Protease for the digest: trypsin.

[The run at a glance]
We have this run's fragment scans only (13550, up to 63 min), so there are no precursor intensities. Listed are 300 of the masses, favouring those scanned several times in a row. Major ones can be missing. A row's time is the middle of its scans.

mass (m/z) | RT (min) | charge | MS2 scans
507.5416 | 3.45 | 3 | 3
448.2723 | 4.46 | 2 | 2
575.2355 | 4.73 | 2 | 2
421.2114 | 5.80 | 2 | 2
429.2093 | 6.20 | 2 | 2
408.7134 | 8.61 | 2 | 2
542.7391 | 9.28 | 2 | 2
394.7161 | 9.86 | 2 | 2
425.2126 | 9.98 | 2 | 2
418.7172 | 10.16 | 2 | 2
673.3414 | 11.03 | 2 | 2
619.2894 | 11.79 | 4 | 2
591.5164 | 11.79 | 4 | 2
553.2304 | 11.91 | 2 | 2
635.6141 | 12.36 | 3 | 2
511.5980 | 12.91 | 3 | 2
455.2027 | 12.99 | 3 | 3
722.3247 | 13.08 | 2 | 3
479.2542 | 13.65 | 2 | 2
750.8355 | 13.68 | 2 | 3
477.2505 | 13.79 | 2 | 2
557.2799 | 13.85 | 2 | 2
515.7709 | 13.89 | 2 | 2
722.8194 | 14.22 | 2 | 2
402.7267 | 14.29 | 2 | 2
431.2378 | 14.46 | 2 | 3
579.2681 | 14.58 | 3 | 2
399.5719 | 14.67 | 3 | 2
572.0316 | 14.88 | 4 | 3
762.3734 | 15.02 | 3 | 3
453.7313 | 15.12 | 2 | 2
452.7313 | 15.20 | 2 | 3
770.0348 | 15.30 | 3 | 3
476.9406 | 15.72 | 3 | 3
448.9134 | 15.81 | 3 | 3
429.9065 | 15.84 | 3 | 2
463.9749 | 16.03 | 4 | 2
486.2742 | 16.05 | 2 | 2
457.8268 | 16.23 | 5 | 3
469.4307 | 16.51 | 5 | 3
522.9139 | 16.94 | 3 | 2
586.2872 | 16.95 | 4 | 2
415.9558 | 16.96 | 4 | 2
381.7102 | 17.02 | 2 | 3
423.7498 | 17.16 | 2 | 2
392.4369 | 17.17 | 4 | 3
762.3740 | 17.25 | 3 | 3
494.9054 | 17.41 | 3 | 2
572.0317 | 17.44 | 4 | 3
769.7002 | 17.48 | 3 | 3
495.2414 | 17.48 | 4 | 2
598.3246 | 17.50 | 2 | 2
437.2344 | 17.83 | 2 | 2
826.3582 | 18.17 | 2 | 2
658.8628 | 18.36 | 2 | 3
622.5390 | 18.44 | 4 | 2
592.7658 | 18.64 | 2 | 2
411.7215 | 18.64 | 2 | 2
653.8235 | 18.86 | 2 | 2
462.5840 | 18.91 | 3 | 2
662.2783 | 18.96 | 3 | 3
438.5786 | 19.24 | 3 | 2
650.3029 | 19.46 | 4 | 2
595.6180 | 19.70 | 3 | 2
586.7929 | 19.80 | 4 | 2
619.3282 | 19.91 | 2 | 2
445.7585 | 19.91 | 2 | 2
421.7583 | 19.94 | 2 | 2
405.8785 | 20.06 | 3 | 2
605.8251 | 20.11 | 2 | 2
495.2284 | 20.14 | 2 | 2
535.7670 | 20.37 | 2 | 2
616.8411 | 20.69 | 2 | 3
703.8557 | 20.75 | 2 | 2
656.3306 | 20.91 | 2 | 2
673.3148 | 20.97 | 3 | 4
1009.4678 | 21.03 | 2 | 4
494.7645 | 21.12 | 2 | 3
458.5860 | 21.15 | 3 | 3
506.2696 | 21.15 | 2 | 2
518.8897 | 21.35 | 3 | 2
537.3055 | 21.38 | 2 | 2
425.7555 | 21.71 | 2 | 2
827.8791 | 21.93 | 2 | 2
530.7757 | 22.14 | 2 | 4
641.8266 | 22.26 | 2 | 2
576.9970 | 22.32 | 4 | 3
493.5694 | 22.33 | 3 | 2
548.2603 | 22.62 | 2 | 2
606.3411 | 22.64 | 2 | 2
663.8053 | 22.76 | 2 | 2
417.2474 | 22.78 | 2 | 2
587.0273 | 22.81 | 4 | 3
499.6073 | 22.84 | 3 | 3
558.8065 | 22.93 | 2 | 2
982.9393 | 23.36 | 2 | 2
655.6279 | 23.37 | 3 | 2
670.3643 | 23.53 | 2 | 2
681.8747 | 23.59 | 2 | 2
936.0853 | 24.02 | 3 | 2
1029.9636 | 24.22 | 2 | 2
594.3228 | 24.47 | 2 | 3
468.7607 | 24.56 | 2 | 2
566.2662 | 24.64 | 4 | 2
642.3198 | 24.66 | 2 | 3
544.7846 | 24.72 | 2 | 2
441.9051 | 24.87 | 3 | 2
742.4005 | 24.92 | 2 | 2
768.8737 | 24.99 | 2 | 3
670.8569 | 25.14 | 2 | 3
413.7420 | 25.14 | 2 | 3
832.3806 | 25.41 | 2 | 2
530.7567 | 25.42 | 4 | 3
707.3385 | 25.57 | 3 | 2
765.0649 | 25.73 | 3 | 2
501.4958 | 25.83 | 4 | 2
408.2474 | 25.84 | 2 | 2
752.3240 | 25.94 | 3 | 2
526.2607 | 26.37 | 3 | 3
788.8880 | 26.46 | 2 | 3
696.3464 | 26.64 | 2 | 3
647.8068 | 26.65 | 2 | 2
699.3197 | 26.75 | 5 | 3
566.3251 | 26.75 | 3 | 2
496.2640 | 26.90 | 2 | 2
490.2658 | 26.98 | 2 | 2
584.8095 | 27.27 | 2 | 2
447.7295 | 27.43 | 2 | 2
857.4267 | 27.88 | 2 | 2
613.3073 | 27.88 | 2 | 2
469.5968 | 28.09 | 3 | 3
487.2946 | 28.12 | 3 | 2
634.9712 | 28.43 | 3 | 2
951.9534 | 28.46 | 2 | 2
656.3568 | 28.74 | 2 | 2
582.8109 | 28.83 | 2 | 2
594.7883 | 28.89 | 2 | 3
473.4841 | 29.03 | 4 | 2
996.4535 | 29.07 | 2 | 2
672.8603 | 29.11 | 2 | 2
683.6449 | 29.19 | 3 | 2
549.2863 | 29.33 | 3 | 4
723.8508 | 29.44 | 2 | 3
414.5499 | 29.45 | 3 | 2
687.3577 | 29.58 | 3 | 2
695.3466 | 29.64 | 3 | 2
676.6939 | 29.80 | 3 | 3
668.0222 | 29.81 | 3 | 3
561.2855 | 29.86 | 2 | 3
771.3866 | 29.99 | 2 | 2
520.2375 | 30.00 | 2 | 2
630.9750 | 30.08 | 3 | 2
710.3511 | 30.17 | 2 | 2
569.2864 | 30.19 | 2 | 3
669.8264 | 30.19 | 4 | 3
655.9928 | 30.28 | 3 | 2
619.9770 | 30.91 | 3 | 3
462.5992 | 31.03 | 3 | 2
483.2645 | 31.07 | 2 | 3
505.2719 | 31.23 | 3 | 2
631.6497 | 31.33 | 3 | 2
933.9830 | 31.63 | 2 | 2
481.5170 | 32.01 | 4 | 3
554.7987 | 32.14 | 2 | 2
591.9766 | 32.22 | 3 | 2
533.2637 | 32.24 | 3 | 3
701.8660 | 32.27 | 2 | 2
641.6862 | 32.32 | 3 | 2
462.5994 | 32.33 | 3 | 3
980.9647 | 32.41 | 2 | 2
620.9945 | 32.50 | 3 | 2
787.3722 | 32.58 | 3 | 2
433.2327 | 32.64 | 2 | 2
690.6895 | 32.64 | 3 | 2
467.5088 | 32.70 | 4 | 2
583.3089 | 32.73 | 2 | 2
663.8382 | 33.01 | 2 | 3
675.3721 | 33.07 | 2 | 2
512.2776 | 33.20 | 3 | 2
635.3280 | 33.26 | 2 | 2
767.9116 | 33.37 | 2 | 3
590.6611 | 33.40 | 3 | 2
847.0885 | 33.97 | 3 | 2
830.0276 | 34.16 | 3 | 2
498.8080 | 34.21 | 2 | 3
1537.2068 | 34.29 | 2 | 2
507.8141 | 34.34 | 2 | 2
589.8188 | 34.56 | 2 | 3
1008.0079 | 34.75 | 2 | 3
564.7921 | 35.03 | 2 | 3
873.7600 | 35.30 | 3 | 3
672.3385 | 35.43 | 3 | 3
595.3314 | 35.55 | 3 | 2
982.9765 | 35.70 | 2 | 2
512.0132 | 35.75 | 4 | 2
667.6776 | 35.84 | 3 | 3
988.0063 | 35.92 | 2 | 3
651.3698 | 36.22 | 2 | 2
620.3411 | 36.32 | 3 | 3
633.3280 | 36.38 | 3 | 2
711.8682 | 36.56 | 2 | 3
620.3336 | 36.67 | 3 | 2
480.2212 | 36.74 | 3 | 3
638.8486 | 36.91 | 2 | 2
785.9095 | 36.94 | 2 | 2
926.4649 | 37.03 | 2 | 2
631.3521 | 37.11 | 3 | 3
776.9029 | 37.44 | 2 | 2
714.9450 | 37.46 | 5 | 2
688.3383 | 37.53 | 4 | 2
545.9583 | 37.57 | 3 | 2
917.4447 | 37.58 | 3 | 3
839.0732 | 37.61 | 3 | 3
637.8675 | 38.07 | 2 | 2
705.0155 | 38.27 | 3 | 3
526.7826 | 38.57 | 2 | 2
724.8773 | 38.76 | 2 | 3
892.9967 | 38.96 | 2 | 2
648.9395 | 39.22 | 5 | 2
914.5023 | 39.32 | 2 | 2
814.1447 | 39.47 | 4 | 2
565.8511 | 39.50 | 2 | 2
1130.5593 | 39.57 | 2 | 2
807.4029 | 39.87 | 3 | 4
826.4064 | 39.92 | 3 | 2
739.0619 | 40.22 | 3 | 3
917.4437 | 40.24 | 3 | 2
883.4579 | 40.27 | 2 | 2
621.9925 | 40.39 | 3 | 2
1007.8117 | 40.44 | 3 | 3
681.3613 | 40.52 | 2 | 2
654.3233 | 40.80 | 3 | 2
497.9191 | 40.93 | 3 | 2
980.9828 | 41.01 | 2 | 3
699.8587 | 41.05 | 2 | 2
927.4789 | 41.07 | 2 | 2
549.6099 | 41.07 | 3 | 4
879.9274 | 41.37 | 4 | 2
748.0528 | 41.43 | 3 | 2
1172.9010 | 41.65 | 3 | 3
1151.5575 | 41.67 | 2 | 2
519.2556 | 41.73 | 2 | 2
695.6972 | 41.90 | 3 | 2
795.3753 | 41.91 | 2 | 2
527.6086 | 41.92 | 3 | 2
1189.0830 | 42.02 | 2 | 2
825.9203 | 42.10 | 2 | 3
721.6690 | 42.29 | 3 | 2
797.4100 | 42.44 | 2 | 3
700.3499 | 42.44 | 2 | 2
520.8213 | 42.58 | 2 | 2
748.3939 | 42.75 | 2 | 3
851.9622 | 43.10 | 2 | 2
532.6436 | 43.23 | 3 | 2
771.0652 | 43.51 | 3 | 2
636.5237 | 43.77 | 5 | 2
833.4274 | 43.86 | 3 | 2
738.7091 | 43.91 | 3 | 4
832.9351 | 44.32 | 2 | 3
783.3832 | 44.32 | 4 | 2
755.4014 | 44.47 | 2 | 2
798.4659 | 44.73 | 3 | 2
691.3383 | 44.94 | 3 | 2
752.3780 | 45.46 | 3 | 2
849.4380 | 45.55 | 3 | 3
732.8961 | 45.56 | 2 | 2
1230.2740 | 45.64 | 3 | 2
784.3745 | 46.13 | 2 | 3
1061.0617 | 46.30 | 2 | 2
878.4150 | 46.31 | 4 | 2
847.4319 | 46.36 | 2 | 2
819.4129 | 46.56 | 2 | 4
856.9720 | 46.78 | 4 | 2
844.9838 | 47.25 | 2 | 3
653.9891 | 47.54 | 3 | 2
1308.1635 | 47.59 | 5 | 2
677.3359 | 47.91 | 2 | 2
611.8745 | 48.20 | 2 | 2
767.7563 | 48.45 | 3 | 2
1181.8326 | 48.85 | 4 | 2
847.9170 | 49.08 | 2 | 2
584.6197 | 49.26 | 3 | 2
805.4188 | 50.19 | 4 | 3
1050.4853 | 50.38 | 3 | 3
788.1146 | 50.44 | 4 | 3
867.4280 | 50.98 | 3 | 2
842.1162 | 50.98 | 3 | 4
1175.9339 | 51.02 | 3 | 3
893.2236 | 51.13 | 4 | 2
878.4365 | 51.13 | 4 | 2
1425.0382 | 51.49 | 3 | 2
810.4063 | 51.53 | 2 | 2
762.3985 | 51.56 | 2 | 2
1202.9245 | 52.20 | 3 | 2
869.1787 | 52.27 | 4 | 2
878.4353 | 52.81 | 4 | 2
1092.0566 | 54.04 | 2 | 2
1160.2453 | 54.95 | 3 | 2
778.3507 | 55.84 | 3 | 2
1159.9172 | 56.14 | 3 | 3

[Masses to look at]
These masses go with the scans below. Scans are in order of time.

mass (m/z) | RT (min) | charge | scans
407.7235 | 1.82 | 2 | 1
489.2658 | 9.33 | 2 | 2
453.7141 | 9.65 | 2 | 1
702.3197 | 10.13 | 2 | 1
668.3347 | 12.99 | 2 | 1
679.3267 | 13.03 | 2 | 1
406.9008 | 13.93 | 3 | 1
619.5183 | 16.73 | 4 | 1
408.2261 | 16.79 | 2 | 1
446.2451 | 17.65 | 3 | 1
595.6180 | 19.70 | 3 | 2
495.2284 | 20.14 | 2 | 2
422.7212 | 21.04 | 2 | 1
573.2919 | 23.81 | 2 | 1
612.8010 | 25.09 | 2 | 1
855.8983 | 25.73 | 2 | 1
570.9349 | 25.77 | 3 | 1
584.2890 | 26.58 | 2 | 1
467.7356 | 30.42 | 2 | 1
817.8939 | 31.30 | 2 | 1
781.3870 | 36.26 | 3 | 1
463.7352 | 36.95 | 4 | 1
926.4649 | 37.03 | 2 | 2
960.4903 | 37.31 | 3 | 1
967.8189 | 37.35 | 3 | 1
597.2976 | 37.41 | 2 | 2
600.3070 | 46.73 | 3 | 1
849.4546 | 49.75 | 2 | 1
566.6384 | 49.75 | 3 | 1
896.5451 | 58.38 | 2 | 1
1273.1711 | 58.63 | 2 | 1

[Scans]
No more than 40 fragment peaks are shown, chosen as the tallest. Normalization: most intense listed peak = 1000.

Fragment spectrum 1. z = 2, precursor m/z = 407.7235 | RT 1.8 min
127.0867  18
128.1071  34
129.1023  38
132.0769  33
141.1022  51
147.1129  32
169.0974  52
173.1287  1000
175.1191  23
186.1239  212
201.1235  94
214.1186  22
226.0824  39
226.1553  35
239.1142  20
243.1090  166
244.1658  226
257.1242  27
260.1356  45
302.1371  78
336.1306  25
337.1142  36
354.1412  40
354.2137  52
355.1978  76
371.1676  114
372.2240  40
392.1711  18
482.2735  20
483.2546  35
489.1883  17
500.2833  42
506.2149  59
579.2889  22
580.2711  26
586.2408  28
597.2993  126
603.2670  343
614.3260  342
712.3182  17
Call: SLNQQPK
Probability: 0.99
Assigned peaks: 129.10 = y1-H2O | 147.11 = y1 | 173.13 = a2 | 201.12 = b2 | 226.16 = y2-H2O | 243.11 = NQ internal | 244.17 = y2 | 257.12 = QQ internal | 354.21 = y3-H2O | 355.20 = y3-NH3 | 371.17 = NQQ internal | 372.22 = y3 | 482.27 = y4-H2O | 483.25 = y4-NH3 | 500.28 = y4 | 597.30 = y5-NH3 | 614.33 = y5

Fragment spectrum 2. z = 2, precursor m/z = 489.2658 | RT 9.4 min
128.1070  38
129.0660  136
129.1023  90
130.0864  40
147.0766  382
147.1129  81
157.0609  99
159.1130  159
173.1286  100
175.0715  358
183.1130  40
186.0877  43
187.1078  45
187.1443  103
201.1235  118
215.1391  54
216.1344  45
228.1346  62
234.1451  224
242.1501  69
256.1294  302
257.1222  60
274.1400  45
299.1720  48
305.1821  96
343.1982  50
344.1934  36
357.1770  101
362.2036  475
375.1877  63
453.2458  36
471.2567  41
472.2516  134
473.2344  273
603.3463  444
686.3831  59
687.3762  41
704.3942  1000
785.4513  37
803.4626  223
Call: SSVTLQGASK
Probability: 0.99
Assigned peaks: 129.07 = GA internal | 129.10 = y1-H2O | 130.09 = y1-NH3 | 147.08 = a2 | 147.11 = y1 | 157.06 = b2-H2O | 159.11 = SV-CO internal | 173.13 = VT-CO internal | 175.07 = b2 | 183.11 = VT-H2O internal | 186.09 = QG internal | 187.11 = SV internal | 187.14 = TL-CO internal | 201.12 = VT internal | 215.14 = TL internal | 216.13 = y2-H2O | 234.15 = y2 | 242.15 = LQ internal | 256.13 = b3-H2O | 257.12 = QGA internal | 274.14 = b3 | 299.17 = LQG internal | 305.18 = y3 | 343.20 = TLQ internal | 344.19 = y4-H2O | 357.18 = b4-H2O | 362.20 = y4 | 375.19 = b4 | 472.25 = y5-H2O | 473.23 = y5-NH3 | 603.35 = y6 | 686.38 = y7-H2O | 704.39 = y7 | 785.45 = y8-H2O | 803.46 = y8

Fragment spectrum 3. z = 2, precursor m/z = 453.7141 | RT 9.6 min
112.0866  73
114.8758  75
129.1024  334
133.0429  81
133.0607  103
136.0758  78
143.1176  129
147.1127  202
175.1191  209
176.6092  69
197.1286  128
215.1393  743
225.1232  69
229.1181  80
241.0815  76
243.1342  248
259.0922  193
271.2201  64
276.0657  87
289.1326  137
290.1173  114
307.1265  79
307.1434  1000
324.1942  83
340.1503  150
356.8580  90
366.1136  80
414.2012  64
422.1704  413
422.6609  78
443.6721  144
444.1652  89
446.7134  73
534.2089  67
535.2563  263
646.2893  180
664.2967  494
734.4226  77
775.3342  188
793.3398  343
Call: IEEIDC(+57.02)K
Probability: 0.99
Assigned peaks: 129.10 = y1-H2O | 133.04 = Imm-C(cam) | 147.11 = y1 | 215.14 = a2 | 225.12 = b2-H2O | 229.12 = ID internal | 241.08 = EE-H2O internal | 243.13 = b2 | 259.09 = EE internal | 276.07 = DC(+57.02) internal | 289.13 = y2-H2O | 290.12 = y2-NH3 | 307.14 = y2 | 422.17 = y3 | 535.26 = y4 | 646.29 = y5-H2O | 664.30 = y5 | 775.33 = y6-H2O | 793.34 = y6

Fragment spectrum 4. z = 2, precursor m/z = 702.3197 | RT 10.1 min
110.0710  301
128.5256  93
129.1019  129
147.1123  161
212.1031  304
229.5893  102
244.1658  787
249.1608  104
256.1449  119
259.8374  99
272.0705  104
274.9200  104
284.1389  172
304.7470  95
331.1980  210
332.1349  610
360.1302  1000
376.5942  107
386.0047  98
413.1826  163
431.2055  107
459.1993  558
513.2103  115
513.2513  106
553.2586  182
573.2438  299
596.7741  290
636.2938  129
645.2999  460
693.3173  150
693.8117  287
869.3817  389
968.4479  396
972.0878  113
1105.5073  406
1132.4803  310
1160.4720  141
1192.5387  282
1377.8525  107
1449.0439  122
Call: NPSHVNELC(+57.02)SPK and a sodium ion in place of a proton (+21.982 Da), position not fixed by the fragments
Probability: 0.90
Assigned peaks: 110.07 = Imm-H | 129.10 = y1-H2O | 147.11 = y1 | 212.10 = b2 | 244.17 = y2 | 331.20 = y3 | 553.26 = y9++ | 596.77 = y10++ | 636.29 = y11-H2O++ | 645.30 = y11++ | 693.32 = prec-H2O++ | 693.81 = prec-NH3++ | 869.38 = y7 | 968.45 = y8 | 1105.51 = y9 | 1132.48 = a10 | 1160.47 = b10 | 1192.54 = y10

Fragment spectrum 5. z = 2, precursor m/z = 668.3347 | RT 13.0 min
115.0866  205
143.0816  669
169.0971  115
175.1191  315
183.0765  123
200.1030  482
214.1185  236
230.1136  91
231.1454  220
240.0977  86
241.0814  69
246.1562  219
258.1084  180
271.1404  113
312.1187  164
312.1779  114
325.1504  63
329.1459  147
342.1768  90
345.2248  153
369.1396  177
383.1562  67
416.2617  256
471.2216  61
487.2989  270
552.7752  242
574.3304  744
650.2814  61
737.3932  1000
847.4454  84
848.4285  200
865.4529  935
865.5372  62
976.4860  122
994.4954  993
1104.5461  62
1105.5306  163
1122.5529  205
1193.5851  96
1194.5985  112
Call: AAAQEQYSAAVAR
Probability: 0.99
Assigned peaks: 115.09 = a2 | 143.08 = b2 | 175.12 = y1 | 200.10 = AQ internal | 214.12 = b3 | 230.11 = SAA internal | 240.10 = QE-H2O internal | 246.16 = y2 | 258.11 = QE internal | 271.14 = AAQ internal | 325.15 = b4-NH3 | 329.15 = AQE internal | 342.18 = b4 | 345.22 = y3 | 416.26 = y4 | 471.22 = b5 | 487.30 = y5 | 552.78 = y10-H2O++ | 574.33 = y6 | 737.39 = y7 | 847.45 = y8-H2O | 848.43 = y8-NH3 | 865.45 = y8 | 976.49 = y9-H2O | 994.50 = y9 | 1104.55 = y10-H2O | 1105.53 = y10-NH3 | 1122.55 = y10 | 1193.59 = y11 | 1194.60 = y11 M+1

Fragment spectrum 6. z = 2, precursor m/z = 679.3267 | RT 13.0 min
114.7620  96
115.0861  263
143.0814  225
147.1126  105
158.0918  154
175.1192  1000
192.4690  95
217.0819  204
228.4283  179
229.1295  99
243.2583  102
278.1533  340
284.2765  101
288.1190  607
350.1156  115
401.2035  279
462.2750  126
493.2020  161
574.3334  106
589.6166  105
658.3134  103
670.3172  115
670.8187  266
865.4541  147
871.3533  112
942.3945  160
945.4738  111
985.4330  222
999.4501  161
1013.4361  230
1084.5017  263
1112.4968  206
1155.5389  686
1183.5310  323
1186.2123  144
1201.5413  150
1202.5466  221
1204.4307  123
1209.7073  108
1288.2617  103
Compared with scan 5, this peptide measures about 21.98 Da heavier. The peaks in common include scan 5's b2, y1, y6 and y8. Shifted by that mass: scan 5's b5 to 493.20.
Call: AAAQEQYSAAVAR with a sodium ion in place of a proton (+21.982 Da); the site is not settled
Probability: 0.90
Assigned peaks: 115.09 = a2 | 143.08 = b2 | 158.09 = y1-NH3 | 175.12 = y1 | 229.13 = y2-NH3 | 493.20 = b5 | 574.33 = y6 | 670.32 = prec-H2O++ | 670.82 = prec-NH3++ | 865.45 = y8 | 871.35 = b8 | 942.39 = b9 | 985.43 = a10 | 999.45 = y9-NH3 | 1013.44 = b10 | 1084.50 = a11 | 1112.50 = b11 | 1155.54 = a12 | 1183.53 = b12

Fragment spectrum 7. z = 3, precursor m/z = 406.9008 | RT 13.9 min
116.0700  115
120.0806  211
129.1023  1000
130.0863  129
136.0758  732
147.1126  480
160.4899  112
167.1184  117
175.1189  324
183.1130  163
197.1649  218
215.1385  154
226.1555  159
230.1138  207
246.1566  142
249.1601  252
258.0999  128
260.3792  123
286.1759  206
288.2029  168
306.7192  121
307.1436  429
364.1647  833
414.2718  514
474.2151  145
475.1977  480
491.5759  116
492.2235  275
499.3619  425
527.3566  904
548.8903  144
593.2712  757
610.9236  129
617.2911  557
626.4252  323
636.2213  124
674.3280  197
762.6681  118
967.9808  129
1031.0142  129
Call: KITAIVTQGC(+57.02)K
Probability: 0.99
Assigned peaks: 129.10 = y1-H2O | 130.09 = y1-NH3 | 147.11 = y1 | 215.14 = IT internal | 230.11 = TQ internal | 286.18 = ITA internal | 307.14 = y2 | 364.16 = y3 | 414.27 = b4 | 474.22 = y4-H2O | 475.20 = y4-NH3 | 492.22 = y4 | 499.36 = a5 | 527.36 = b5 | 593.27 = y5 | 626.43 = b6 | 674.33 = y6-H2O

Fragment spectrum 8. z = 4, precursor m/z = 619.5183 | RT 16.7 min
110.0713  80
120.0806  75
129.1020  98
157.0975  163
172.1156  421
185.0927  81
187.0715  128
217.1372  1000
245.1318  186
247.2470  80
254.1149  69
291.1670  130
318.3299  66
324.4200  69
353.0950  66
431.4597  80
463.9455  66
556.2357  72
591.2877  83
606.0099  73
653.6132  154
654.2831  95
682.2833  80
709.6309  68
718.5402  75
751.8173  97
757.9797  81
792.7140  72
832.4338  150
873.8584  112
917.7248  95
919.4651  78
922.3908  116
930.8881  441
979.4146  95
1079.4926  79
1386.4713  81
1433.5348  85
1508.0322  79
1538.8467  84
Call: MLADSPPQDH(+57.02)SC(+57.02)C(+57.02)SGALYHGSK
Probability: 0.25
Alternative assignments: MLADSPPQD(+57.02)HSC(+57.02)C(+57.02)SGALYHGSK - 0.10
Assigned peaks, assuming the first: 110.07 = Imm-H | 129.10 = y1-H2O | 157.10 = SP-CO internal | 185.09 = SP internal | 187.07 = AD internal | 217.14 = a2 | 245.13 = b2 | 291.17 = y3 | 591.29 = y5 | 682.28 = y18+++ | 751.82 = y13-H2O++ | 832.43 = y8 | 873.86 = y15-NH3++ | 919.47 = y9 | 930.89 = y16++ | 979.41 = y17++ | 1079.49 = y10

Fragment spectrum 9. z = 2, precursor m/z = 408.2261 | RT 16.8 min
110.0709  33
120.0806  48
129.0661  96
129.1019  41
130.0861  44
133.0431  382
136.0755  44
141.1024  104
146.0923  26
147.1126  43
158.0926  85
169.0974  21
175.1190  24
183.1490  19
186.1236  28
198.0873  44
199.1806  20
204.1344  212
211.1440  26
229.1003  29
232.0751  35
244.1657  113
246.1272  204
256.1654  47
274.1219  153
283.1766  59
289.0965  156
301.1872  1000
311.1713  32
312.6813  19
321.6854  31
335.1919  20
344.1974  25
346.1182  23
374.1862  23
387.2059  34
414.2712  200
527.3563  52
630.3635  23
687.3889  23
Call: IQC(+57.02)LPGK
Probability: 0.45
Alternative assignments: QIC(+57.02)LPGK - 0.15
Assigned peaks, assuming the first: 129.10 = y1-H2O | 130.09 = y1-NH3 | 133.04 = Imm-C(cam) | 147.11 = y1 | 183.15 = LP-CO internal | 186.12 = y2-H2O | 204.13 = y2 | 211.14 = LP internal | 246.13 = C(+57.02)L-CO internal | 274.12 = C(+57.02)L internal | 283.18 = y3-H2O | 289.10 = QC(+57.02) internal | 301.19 = y3 | 374.19 = a3 | 414.27 = y4

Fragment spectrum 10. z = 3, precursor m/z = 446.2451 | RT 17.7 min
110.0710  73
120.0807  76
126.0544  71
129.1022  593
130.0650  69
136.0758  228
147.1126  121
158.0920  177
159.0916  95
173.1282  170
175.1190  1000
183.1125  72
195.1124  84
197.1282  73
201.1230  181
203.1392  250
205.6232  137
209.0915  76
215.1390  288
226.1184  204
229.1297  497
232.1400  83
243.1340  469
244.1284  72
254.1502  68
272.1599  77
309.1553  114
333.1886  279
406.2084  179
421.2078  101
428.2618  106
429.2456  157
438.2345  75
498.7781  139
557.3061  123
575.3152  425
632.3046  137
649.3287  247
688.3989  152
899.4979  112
Call: DKPPPNIELTGR
Probability: 0.98
Assigned peaks: 158.09 = y1-NH3 | 175.12 = y1 | 195.11 = PP internal | 197.13 = LT-H2O internal | 215.14 = LT internal | 226.12 = b2-H2O | 232.14 = y2 | 243.13 = IE internal | 244.13 = b2 | 254.15 = LTG-H2O internal | 272.16 = LTG internal | 309.16 = PPN internal | 333.19 = y3 | 406.21 = PPPN internal | 421.21 = b4-NH3 | 428.26 = y4-H2O | 429.25 = y4-NH3 | 438.23 = b4 | 498.78 = y9++ | 557.31 = y5-H2O | 575.32 = y5 | 632.30 = b6-NH3 | 649.33 = b6 | 688.40 = y6 | 899.50 = y8

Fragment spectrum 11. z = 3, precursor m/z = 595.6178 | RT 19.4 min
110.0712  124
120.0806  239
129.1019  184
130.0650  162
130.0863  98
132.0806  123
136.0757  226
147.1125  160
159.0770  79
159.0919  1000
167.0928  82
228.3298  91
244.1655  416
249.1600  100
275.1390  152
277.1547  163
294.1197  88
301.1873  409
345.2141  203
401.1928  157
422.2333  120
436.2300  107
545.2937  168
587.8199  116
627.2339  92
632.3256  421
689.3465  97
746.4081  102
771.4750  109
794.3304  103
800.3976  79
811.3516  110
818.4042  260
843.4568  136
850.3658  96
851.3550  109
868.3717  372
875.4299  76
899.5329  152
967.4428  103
Call: (+57.02)-QIHC(+57.02)SAGGVWSAETPK
Probability: 0.55
Alternative assignments: QIH(+57.02)C(+57.02)SAGGVWSAETPK - 0.15
Assigned peaks, assuming the first: 110.07 = Imm-H | 129.10 = y1-H2O | 130.09 = y1-NH3 | 147.11 = y1 | 159.08 = SA internal | 159.09 = Imm-W | 244.17 = y2 | 345.21 = y3 | 401.19 = y7-NH3++ | 436.23 = b3 | 545.29 = y5 | 632.33 = y6 | 794.33 = b7-NH3 | 811.35 = b7 | 818.40 = y7 | 850.37 = b8-H2O | 868.37 = b8 | 967.44 = b9

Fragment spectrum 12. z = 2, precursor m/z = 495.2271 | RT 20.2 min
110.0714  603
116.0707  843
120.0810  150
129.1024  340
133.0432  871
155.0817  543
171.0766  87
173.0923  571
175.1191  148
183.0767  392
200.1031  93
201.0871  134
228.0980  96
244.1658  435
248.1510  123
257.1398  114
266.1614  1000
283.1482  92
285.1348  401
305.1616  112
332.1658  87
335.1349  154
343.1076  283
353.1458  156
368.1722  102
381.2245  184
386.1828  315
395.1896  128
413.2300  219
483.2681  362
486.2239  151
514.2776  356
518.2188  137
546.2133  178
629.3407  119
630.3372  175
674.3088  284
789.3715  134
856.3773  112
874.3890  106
Call: EAC(+57.02)TFHKP
Probability: 0.99
Assigned peaks: 110.07 = Imm-H | 116.07 = y1 | 120.08 = Imm-F | 133.04 = Imm-C(cam) | 173.09 = a2 | 183.08 = b2-H2O | 201.09 = b2 | 244.17 = y2 | 257.14 = FH-CO internal | 266.16 = HK internal | 285.13 = FH internal | 343.11 = b3-H2O | 381.22 = y3 | 386.18 = y6-H2O++ | 395.19 = y6++ | 413.23 = FHK internal | 486.22 = prec-H2O++ | 514.28 = TFHK internal | 546.21 = C(+57.02)TFH internal | 629.34 = y5 | 789.37 = y6 | 856.38 = b7-H2O | 874.39 = b7

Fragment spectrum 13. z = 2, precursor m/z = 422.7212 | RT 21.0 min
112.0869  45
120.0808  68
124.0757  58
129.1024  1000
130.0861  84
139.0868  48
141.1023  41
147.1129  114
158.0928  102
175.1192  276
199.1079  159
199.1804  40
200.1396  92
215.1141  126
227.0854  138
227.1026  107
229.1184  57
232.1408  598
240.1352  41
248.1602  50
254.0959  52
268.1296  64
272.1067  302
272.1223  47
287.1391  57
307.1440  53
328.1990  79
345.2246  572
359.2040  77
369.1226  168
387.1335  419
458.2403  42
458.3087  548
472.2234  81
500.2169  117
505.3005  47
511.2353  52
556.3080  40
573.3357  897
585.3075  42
Call: C(+39.99)KDLLGR
Probability: 0.75
Assigned peaks: 112.09 = Imm-R-NH3 | 158.09 = y1-NH3 | 175.12 = y1 | 215.11 = y2-NH3 | 229.12 = DL internal | 232.14 = y2 | 254.10 = b2-H2O | 272.11 = b2 | 328.20 = y3-NH3 | 345.22 = y3 | 369.12 = b3-H2O | 387.13 = b3 | 458.31 = y4 | 472.22 = a4 | 500.22 = b4 | 556.31 = y5-NH3 | 573.34 = y5

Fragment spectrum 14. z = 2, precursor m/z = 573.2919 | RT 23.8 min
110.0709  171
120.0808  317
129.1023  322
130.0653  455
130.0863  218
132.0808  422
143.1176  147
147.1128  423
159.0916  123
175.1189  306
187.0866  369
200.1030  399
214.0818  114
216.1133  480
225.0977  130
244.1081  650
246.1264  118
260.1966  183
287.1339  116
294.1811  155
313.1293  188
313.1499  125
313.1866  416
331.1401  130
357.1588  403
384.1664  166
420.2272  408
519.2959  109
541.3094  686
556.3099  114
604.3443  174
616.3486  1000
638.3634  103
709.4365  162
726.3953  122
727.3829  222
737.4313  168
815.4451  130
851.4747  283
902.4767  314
Call: GWSAQPVC(+57.02)IK
Probability: 0.99
Assigned peaks: 129.10 = y1-H2O | 130.09 = y1-NH3 | 147.11 = y1 | 159.09 = Imm-W | 200.10 = AQ internal | 216.11 = a2 | 244.11 = b2 | 260.20 = y2 | 287.13 = SAQ internal | 313.13 = b3-H2O | 331.14 = b3 | 357.16 = PVC(+57.02) internal | 384.17 = b4-H2O | 420.23 = y3 | 519.30 = y4 | 616.35 = y5 | 727.38 = y6-NH3 | 815.45 = y7 | 902.48 = y8

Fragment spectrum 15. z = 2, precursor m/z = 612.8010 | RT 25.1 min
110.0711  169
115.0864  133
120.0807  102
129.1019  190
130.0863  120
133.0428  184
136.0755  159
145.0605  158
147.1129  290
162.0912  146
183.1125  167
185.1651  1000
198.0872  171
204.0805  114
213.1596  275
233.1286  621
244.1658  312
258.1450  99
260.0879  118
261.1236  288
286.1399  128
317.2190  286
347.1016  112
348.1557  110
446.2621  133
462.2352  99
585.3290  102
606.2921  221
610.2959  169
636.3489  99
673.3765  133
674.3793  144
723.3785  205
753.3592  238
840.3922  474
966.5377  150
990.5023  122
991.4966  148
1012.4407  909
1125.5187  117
Call: VLD(+57.02)SFC(+57.02)EGLK
Probability: 0.90
Assigned peaks: 120.08 = Imm-F | 129.10 = y1-H2O | 130.09 = y1-NH3 | 133.04 = Imm-C(cam) | 147.11 = y1 | 185.17 = a2 | 213.16 = b2 | 258.15 = LD(+57.02)-CO internal | 260.09 = D(+57.02)S internal | 286.14 = LD(+57.02) internal | 317.22 = y3 | 347.10 = C(+57.02)EG internal | 446.26 = y4 | 606.29 = y5 | 753.36 = y6 | 840.39 = y7 | 1012.44 = y8 | 1125.52 = y9

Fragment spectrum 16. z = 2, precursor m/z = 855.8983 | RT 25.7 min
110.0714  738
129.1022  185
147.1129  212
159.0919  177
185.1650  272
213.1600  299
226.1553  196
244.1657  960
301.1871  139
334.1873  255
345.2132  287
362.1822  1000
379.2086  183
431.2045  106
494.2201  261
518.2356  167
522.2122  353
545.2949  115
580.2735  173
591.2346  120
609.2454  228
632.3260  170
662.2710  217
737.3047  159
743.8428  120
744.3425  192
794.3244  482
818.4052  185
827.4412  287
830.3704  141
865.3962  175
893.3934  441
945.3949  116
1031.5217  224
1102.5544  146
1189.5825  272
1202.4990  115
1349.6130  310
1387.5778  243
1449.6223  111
Call: (-17.03)-QIHC(+57.02)SAGGVWSAETPK
Probability: 0.99
Assigned peaks: 110.07 = Imm-H | 129.10 = y1-H2O | 147.11 = y1 | 159.09 = Imm-W | 226.16 = y2-H2O | 244.17 = y2 | 334.19 = a3 | 345.21 = y3 | 362.18 = b3 | 494.22 = a4 | 522.21 = b4 | 545.29 = y5 | 591.23 = b5-H2O | 609.25 = b5 | 632.33 = y6 | 662.27 = b6-H2O | 737.30 = b7 | 743.84 = y14++ | 744.34 = y14++ M+1 | 794.32 = b8 | 818.41 = y7 | 865.40 = a9 | 893.39 = b9 | 1031.52 = y10 | 1102.55 = y11 | 1189.58 = y12 | 1349.61 = y13 | 1449.62 = b14-H2O

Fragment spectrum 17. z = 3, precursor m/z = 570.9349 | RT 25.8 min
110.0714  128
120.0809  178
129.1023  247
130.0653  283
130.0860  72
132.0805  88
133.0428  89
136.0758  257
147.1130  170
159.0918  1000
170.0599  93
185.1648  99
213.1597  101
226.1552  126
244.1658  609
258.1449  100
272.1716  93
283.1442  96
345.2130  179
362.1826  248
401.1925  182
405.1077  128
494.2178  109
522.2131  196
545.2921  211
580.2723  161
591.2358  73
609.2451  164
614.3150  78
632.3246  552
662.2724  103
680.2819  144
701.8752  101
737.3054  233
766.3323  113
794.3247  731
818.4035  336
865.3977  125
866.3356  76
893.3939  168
The same neutral mass as scan 16, at another charge and at about the same time. The peaks in common include scan 16's b8, b9, y1, y2, y3, y5, y6 and y7.
Call: (-17.03)-QIHC(+57.02)SAGGVWSAETPK
Probability: 0.99
Assigned peaks: 110.07 = Imm-H | 129.10 = y1-H2O | 130.09 = y1-NH3 | 133.04 = Imm-C(cam) | 147.11 = y1 | 159.09 = Imm-W | 226.16 = y2-H2O | 244.17 = y2 | 345.21 = y3 | 362.18 = b3 | 401.19 = y7-NH3++ | 494.22 = a4 | 522.21 = b4 | 545.29 = y5 | 591.24 = b5-H2O | 609.25 = b5 | 614.32 = y6-H2O | 632.32 = y6 | 662.27 = b6-H2O | 680.28 = b6 | 737.31 = b7 | 766.33 = a8 | 794.32 = b8 | 818.40 = y7 | 865.40 = a9 | 893.39 = b9

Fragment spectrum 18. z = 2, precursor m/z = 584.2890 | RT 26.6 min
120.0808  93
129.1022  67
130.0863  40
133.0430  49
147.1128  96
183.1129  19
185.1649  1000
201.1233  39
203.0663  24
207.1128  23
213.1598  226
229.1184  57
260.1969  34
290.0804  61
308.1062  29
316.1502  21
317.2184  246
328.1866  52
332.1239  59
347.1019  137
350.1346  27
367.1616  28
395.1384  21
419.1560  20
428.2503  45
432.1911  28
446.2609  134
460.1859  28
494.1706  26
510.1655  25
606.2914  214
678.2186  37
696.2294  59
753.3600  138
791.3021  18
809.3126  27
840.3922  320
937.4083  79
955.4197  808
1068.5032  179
Relative to scan 15, the neutral mass is about 57.02 Da lighter. Recurring here: that scan's b2, y1, y3, y4, y5, y6 and y7. Shifted by that mass: that scan's y8 to 955.42, y9 to 1068.50.
Call: VLDSFC(+57.02)EGLK
Probability: 0.99
Assigned peaks: 120.08 = Imm-F | 129.10 = y1-H2O | 130.09 = y1-NH3 | 133.04 = Imm-C(cam) | 147.11 = y1 | 185.16 = a2 | 201.12 = LD-CO internal | 203.07 = DS internal | 213.16 = b2 | 229.12 = LD internal | 260.20 = y2 | 290.08 = C(+57.02)E internal | 308.11 = FC(+57.02) internal | 316.15 = LDS internal | 317.22 = y3 | 328.19 = b3 | 332.12 = DSF-H2O internal | 347.10 = C(+57.02)EG internal | 350.13 = DSF internal | 395.14 = SFC(+57.02) internal | 428.25 = y4-H2O | 446.26 = y4 | 460.19 = C(+57.02)EGL internal | 494.17 = FC(+57.02)EG internal | 510.17 = DSFC(+57.02) internal | 606.29 = y5 | 753.36 = y6 | 840.39 = y7 | 937.41 = y8-H2O | 955.42 = y8 | 1068.50 = y9

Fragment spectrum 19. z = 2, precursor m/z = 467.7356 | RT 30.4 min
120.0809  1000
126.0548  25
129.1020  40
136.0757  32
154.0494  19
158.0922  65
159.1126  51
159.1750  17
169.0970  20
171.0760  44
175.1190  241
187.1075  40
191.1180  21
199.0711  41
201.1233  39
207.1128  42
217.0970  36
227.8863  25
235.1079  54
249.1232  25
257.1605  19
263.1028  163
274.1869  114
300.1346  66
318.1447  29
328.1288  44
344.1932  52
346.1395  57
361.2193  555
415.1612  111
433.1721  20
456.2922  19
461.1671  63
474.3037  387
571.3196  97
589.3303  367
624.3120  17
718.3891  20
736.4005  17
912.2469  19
Call: (-17.03)-QSFDLSVR
Probability: 0.99
Assigned peaks: 120.08 = Imm-F | 158.09 = y1-NH3 | 159.11 = SV-CO internal | 169.10 = SV-H2O internal | 171.08 = a2 | 175.12 = y1 | 187.11 = SV internal | 199.07 = b2 | 201.12 = LS internal | 207.11 = SF-CO internal | 217.10 = SF-H2O internal | 235.11 = SF internal | 257.16 = y2-NH3 | 263.10 = FD internal | 274.19 = y2 | 318.14 = a3 | 328.13 = b3-H2O | 344.19 = y3-NH3 | 346.14 = b3 | 361.22 = y3 | 433.17 = a4 | 456.29 = y4-H2O | 461.17 = b4 | 474.30 = y4 | 571.32 = y5-H2O | 589.33 = y5 | 718.39 = y6-H2O | 736.40 = y6

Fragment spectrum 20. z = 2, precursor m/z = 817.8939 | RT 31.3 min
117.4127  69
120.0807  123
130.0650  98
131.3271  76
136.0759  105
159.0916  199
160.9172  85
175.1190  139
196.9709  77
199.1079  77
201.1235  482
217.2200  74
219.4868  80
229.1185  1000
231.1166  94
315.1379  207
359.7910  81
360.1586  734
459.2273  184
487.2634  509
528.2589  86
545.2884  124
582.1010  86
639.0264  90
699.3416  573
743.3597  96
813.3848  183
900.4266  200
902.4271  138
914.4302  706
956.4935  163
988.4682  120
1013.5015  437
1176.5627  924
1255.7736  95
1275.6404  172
Call: DLMVYVTNPDGSPAR
Probability: 0.99
Assigned peaks: 136.08 = Imm-Y | 175.12 = y1 | 201.12 = a2 | 229.12 = b2 | 231.12 = MV internal | 360.16 = b3 | 459.23 = b4 | 487.26 = y5 | 699.34 = y7 | 813.38 = y8 | 914.43 = y9 | 1013.50 = y10 | 1176.56 = y11 | 1275.64 = y12

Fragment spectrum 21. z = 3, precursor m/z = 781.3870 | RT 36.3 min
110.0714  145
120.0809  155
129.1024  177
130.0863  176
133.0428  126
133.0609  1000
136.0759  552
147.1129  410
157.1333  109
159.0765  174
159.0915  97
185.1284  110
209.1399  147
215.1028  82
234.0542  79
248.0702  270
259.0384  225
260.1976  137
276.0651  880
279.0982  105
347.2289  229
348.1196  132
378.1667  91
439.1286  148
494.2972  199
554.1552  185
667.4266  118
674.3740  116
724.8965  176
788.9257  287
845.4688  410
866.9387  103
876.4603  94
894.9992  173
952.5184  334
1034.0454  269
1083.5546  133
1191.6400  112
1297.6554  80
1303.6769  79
Call: DC(+57.02)YDVLQTRPSGAQSGIFSIK
Probability: 0.99
Assigned peaks: 120.08 = Imm-F | 129.10 = y1-H2O | 130.09 = y1-NH3 | 133.04 = Imm-C(cam) | 136.08 = Imm-Y | 147.11 = y1 | 215.10 = DV internal | 248.07 = a2 | 260.20 = y2 | 276.07 = b2 | 279.10 = YD internal | 347.23 = y3 | 378.17 = YDV internal | 439.13 = b3 | 494.30 = y4 | 554.16 = b4 | 674.37 = y13++ | 724.90 = y14++ | 788.93 = y15++ | 845.47 = y16++ | 895.00 = y17++ | 952.52 = y18++ | 1034.05 = y19++ | 1191.64 = y12

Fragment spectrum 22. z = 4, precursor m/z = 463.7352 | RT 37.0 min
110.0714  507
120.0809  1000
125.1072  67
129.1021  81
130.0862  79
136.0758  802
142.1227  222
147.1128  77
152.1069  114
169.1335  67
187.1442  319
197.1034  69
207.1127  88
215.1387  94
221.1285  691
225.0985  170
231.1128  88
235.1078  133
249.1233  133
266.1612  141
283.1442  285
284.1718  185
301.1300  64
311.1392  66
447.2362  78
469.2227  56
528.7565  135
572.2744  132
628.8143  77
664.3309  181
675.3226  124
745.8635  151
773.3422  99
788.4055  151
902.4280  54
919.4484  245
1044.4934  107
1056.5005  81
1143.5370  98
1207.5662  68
Call: LTFYALSHMINNYHK
Probability: 0.99
Assigned peaks: 110.07 = Imm-H | 120.08 = Imm-F | 129.10 = y1-H2O | 130.09 = y1-NH3 | 136.08 = Imm-Y | 147.11 = y1 | 187.14 = a2 | 197.10 = SH-CO internal | 207.11 = YA-CO internal | 215.14 = b2 | 221.13 = TF-CO internal | 225.10 = SH internal | 231.11 = TF-H2O internal | 235.11 = YA internal | 249.12 = TF internal | 266.16 = y2-H2O | 283.14 = FY-CO internal | 284.17 = y2 | 301.13 = YH internal | 311.14 = FY internal | 447.24 = y3 | 469.22 = LSHM internal | 528.76 = y8++ | 572.27 = y9++ | 628.81 = y10++ | 664.33 = y11++ | 675.32 = y5 | 745.86 = y12++ | 788.41 = y6 | 902.43 = y7-NH3 | 919.45 = y7 | 1056.50 = y8 | 1143.54 = y9

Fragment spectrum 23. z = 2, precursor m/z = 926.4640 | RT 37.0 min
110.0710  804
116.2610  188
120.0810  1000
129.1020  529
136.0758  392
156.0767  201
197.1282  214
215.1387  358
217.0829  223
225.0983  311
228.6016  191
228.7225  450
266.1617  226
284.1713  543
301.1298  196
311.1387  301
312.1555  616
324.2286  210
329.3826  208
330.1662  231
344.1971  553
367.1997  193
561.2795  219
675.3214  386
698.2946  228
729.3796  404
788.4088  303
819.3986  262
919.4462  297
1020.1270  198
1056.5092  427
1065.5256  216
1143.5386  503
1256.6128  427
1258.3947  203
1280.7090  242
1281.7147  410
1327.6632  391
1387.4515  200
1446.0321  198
Same neutral mass as scan 22, in a different charge state and at about the same time. The peaks in common include that scan's b2, y2, y5, y6, y7, y8 and y9.
Call: LTFYALSHMINNYHK
Probability: 0.99
Assigned peaks: 110.07 = Imm-H | 120.08 = Imm-F | 129.10 = y1-H2O | 136.08 = Imm-Y | 197.13 = b2-H2O | 215.14 = b2 | 225.10 = SH internal | 266.16 = y2-H2O | 284.17 = y2 | 301.13 = YH internal | 311.14 = FY internal | 344.20 = b3-H2O | 561.28 = y4 | 675.32 = y5 | 788.41 = y6 | 819.40 = y13++ | 919.45 = y7 | 1056.51 = y8 | 1143.54 = y9 | 1256.61 = y10 | 1327.66 = y11

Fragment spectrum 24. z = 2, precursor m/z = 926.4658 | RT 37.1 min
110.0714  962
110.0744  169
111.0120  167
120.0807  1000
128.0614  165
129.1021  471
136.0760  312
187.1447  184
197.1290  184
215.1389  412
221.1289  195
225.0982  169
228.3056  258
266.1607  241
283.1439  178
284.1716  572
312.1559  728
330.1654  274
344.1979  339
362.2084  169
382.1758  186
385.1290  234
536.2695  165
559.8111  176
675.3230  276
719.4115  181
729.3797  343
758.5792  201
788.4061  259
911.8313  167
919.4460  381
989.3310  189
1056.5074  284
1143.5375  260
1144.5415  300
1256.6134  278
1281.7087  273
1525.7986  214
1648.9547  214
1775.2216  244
Same precursor as scan 23 and at about the same time. The peaks in common include that scan's b2, y2, y5, y6, y7, y8, y9 and y10.
Call: LTFYALSHMINNYHK
Probability: 0.99
Assigned peaks: 110.07 = Imm-H | 120.08 = Imm-F | 129.10 = y1-H2O | 136.08 = Imm-Y | 187.14 = a2 | 197.13 = b2-H2O | 215.14 = b2 | 225.10 = SH internal | 266.16 = y2-H2O | 284.17 = y2 | 344.20 = b3-H2O | 362.21 = b3 | 382.18 = FYA internal | 675.32 = y5 | 788.41 = y6 | 919.45 = y7 | 1056.51 = y8 | 1143.54 = y9 | 1144.54 = y9 M+1 | 1256.61 = y10

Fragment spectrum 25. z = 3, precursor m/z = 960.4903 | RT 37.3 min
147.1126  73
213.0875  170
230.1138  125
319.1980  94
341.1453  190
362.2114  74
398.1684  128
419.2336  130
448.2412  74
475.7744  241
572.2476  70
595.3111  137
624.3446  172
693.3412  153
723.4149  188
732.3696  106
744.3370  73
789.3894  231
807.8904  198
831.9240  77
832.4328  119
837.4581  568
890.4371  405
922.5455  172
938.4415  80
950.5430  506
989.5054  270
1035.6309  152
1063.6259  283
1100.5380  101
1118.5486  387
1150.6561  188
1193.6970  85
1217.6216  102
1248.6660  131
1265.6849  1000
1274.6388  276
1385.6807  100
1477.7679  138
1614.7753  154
Call: RPQELVNLLSDPDQGVEVTGHFETAK
Probability: 0.99
Assigned peaks: 147.11 = y1 | 213.09 = DP internal | 319.20 = y3 | 341.15 = PDQ internal | 362.21 = b6++ | 398.17 = PDQG internal | 419.23 = b7++ | 448.24 = y4 | 475.77 = b8++ | 595.31 = y5 | 624.34 = b5 | 693.34 = y13-NH3++ | 723.41 = b6 | 732.37 = y6 | 789.39 = y7 | 807.89 = y15++ | 831.92 = b15++ | 832.43 = b15++ M+1 | 837.46 = b7 | 890.44 = y8 | 922.55 = a8 | 950.54 = b8 | 989.51 = y9 | 1035.63 = a9 | 1063.63 = b9 | 1100.54 = y10-H2O | 1118.55 = y10 | 1150.66 = b10 | 1217.62 = y11 | 1248.67 = b11-NH3 | 1265.68 = b11 | 1274.64 = y12 | 1385.68 = y13-NH3 | 1477.77 = b13 | 1614.78 = y15

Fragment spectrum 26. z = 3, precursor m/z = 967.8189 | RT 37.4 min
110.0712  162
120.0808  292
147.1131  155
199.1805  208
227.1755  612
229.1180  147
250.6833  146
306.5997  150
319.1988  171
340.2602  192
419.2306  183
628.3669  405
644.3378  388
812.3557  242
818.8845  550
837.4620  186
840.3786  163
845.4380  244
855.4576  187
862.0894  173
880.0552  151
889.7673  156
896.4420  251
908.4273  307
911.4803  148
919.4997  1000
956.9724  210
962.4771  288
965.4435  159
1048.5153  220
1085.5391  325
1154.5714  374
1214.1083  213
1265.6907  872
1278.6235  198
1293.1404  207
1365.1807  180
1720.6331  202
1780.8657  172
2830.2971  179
Call: RPQELVNLLSDPDQGVEVTGHFETAK with a sodium ion in place of a proton (+21.982 Da); the site is not settled
Probability: 0.40
Assigned peaks: 110.07 = Imm-H | 120.08 = Imm-F | 147.11 = y1 | 319.20 = y3 | 419.23 = b7++ | 818.88 = y15++ | 837.46 = b7 | 956.97 = b17++ | 1048.52 = b19-NH3++ | 1085.54 = b20++ | 1265.69 = b11

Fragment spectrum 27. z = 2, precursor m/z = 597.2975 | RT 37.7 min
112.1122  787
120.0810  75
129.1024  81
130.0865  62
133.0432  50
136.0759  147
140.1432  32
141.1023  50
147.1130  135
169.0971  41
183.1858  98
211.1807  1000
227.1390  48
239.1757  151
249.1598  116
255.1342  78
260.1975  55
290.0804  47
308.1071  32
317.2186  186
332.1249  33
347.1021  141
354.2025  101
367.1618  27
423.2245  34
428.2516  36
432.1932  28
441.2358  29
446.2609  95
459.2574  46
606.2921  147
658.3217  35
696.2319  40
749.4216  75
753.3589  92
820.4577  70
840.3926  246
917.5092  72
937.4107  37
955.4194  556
Relative to scan 18, this peptide measures about 26.02 Da heavier. Shared peaks include that scan's y1, y2, y3, y4, y5, y6, y7 and y8. Moved by the same mass: scan 18's b2 to 239.18, b3 to 354.20.
Call: (+26.02)-VLDSFC(+57.02)EGLK
Probability: 0.75
Assigned peaks: 120.08 = Imm-F | 129.10 = y1-H2O | 130.09 = y1-NH3 | 133.04 = Imm-C(cam) | 147.11 = y1 | 211.18 = a2 | 239.18 = b2 | 260.20 = y2 | 290.08 = C(+57.02)E internal | 308.11 = FC(+57.02) internal | 317.22 = y3 | 347.10 = C(+57.02)EG internal | 354.20 = b3 | 423.22 = b4-H2O | 428.25 = y4-H2O | 441.24 = b4 | 446.26 = y4 | 606.29 = y5 | 753.36 = y6 | 840.39 = y7 | 937.41 = y8-H2O | 955.42 = y8

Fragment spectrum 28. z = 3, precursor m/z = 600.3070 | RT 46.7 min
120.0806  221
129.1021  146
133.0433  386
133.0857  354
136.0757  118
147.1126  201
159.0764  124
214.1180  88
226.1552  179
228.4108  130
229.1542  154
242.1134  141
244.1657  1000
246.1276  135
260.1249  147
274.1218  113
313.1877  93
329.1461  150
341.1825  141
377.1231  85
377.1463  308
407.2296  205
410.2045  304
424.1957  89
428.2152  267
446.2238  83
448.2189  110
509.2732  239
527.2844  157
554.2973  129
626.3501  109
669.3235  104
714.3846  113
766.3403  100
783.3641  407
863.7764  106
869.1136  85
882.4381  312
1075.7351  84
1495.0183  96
Call: TGTVSVVC(+57.02)LVNDFYPK
Probability: 0.99
Assigned peaks: 120.08 = Imm-F | 129.10 = y1-H2O | 133.04 = Imm-C(cam) | 136.08 = Imm-Y | 147.11 = y1 | 159.08 = b2 | 214.12 = VN internal | 226.16 = y2-H2O | 242.11 = b3-H2O | 244.17 = y2 | 246.13 = C(+57.02)L-CO internal | 260.12 = b3 | 274.12 = C(+57.02)L internal | 329.15 = VND internal | 341.18 = b4-H2O | 377.15 = NDF internal | 407.23 = y3 | 428.22 = b5-H2O | 446.22 = b5 | 527.28 = b6-H2O | 554.30 = y4 | 626.35 = b7-H2O | 669.32 = y5 | 766.34 = y6-NH3 | 783.36 = y6 | 882.44 = y7

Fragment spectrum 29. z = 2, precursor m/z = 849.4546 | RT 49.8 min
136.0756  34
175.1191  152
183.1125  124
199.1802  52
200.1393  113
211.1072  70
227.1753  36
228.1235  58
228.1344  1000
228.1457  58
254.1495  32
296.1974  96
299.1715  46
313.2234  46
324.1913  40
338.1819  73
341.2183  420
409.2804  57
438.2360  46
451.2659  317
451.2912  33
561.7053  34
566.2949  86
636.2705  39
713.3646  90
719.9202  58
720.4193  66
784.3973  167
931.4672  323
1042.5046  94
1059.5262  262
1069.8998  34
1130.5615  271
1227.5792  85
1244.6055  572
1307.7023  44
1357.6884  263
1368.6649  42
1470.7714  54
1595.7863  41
Call: LNLLNAQFAFDLYR
Probability: 0.99
Assigned peaks: 136.08 = Imm-Y | 175.12 = y1 | 199.18 = LL-CO internal | 200.14 = a2 | 211.11 = b2-NH3 | 227.18 = LL internal | 228.13 = b2 | 299.17 = LNA internal | 313.22 = a3 | 324.19 = b3-NH3 | 338.18 = y2 | 341.22 = b3 | 451.27 = y3 | 566.29 = y4 | 713.36 = y5 | 784.40 = y6 | 931.47 = y7 | 1042.50 = y8-NH3 | 1059.53 = y8 | 1130.56 = y9 | 1227.58 = y10-NH3 | 1244.61 = y10 | 1357.69 = y11 | 1470.77 = y12

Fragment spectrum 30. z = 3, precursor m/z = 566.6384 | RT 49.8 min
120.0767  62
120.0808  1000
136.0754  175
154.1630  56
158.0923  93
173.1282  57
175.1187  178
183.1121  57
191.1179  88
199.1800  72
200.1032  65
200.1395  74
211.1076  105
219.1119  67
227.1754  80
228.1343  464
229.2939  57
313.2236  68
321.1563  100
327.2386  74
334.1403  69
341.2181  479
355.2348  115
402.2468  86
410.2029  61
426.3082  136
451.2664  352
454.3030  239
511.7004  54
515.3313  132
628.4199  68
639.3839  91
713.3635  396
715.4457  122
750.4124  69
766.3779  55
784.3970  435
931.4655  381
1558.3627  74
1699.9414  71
The same neutral mass as scan 29, at another charge and at about the same time. Recurring here: scan 29's b2, b3, y1, y3, y5, y6 and y7.
Call: LNLLNAQFAFDLYR
Probability: 0.99
Assigned peaks: 120.08 = Imm-F | 136.08 = Imm-Y | 158.09 = y1-NH3 | 175.12 = y1 | 191.12 = FA-CO internal | 199.18 = LL-CO internal | 200.10 = AQ internal | 200.14 = a2 | 211.11 = b2-NH3 | 219.11 = FA internal | 227.18 = LL internal | 228.13 = b2 | 313.22 = a3 | 321.16 = y2-NH3 | 334.14 = AFD internal | 341.22 = b3 | 426.31 = a4 | 451.27 = y3 | 454.30 = b4 | 639.38 = b6 | 713.36 = y5 | 750.41 = b7-NH3 | 784.40 = y6 | 931.47 = y7

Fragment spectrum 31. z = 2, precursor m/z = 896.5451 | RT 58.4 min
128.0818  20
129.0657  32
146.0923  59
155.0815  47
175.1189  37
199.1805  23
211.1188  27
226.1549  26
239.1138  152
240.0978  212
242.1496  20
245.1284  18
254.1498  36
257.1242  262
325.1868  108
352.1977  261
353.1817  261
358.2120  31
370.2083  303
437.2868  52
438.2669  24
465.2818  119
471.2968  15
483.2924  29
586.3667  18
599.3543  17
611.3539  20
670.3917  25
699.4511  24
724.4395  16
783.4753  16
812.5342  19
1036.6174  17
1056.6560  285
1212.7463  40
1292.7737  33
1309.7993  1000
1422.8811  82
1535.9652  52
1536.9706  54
Call: QQLIPGVPFLLQALVR
Probability: 0.99
Assigned peaks: 155.08 = PG internal | 175.12 = y1 | 239.11 = b2-H2O | 240.10 = b2-NH3 | 242.15 = QL internal | 245.13 = PF internal | 254.15 = PGV internal | 257.12 = b2 | 352.20 = b3-H2O | 353.18 = b3-NH3 | 358.21 = PFL internal | 370.21 = b3 | 465.28 = b4-H2O | 471.30 = PFLL internal | 483.29 = b4 | 586.37 = y5 | 599.35 = PFLLQ internal | 611.35 = PGVPFL internal | 670.39 = PFLLQA internal | 699.45 = y6 | 812.53 = y7 | 1056.66 = y9 | 1212.75 = y11 | 1292.77 = y12-NH3 | 1309.80 = y12 | 1422.88 = y13 | 1535.97 = y14 | 1536.97 = y14 M+1

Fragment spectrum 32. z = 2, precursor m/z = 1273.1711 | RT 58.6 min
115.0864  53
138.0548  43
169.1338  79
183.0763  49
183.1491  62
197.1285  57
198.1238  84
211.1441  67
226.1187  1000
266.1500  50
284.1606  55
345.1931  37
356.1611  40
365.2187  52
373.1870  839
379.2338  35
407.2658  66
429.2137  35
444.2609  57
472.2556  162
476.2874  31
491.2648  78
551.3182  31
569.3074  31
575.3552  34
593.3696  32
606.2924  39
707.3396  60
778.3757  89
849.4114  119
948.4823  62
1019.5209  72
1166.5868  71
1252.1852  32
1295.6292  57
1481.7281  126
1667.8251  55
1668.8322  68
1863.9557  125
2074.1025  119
Call: (+26.02)-AQFVPLPVSVSVEFAVAATDC(+57.02)IAK
Probability: 0.90
Assigned peaks: 169.13 = VP-CO internal | 183.15 = PL-CO internal | 197.13 = VP internal | 198.12 = a2 | 211.14 = PL internal | 226.12 = b2 | 266.15 = PVS-H2O internal | 284.16 = PVS internal | 345.19 = a3 | 356.16 = b3-NH3 | 373.19 = b3 | 407.27 = VPLP internal | 444.26 = a4 | 472.26 = b4 | 491.26 = y4 | 569.31 = b5 | 593.37 = PLPVSV internal | 606.29 = y5 | 707.34 = y6 | 778.38 = y7 | 849.41 = y8 | 948.48 = y9 | 1019.52 = y10 | 1166.59 = y11 | 1295.63 = y12 | 1481.73 = y14 | 1667.83 = y16 | 1668.83 = y16 M+1 | 1863.96 = y18 | 2074.10 = y20

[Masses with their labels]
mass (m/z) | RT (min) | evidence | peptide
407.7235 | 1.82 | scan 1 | SLNQQPK
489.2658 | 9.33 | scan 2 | SSVTLQGASK
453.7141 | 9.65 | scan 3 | IEEIDC(+57.02)K
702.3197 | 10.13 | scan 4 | NPSHVNELC(+57.02)SPK + a sodium ion in place of a proton (+21.982 Da) (site open)
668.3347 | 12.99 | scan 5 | AAAQEQYSAAVAR
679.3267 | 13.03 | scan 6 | AAAQEQYSAAVAR, carrying a sodium ion in place of a proton (+21.982 Da) at an undetermined site
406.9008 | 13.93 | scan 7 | KITAIVTQGC(+57.02)K
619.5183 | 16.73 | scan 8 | MLADSPPQDH(+57.02)SC(+57.02)C(+57.02)SGALYHGSK (only a guess)
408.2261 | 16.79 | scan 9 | IQC(+57.02)LPGK (only a guess)
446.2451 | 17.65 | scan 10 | DKPPPNIELTGR
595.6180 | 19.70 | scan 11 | (+57.02)-QIHC(+57.02)SAGGVWSAETPK (uncertain)
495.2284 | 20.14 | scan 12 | EAC(+57.02)TFHKP
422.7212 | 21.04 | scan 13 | C(+39.99)KDLLGR (uncertain)
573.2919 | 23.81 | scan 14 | GWSAQPVC(+57.02)IK
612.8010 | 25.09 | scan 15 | VLD(+57.02)SFC(+57.02)EGLK
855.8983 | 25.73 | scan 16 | (-17.03)-QIHC(+57.02)SAGGVWSAETPK
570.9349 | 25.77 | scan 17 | (-17.03)-QIHC(+57.02)SAGGVWSAETPK
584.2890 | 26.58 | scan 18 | VLDSFC(+57.02)EGLK
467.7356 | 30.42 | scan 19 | (-17.03)-QSFDLSVR
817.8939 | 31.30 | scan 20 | DLMVYVTNPDGSPAR
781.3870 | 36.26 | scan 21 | DC(+57.02)YDVLQTRPSGAQSGIFSIK
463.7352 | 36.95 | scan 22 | LTFYALSHMINNYHK
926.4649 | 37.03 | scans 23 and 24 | LTFYALSHMINNYHK
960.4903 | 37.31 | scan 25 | RPQELVNLLSDPDQGVEVTGHFETAK
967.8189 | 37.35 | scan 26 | RPQELVNLLSDPDQGVEVTGHFETAK with a sodium ion in place of a proton (+21.982 Da) (unlocalised) (only a guess)
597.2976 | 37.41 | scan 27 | (+26.02)-VLDSFC(+57.02)EGLK (uncertain)
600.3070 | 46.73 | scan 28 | TGTVSVVC(+57.02)LVNDFYPK
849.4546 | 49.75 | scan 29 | LNLLNAQFAFDLYR
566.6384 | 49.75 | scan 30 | LNLLNAQFAFDLYR
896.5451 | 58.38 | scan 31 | QQLIPGVPFLLQALVR
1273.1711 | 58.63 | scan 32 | (+26.02)-AQFVPLPVSVSVEFAVAATDC(+57.02)IAK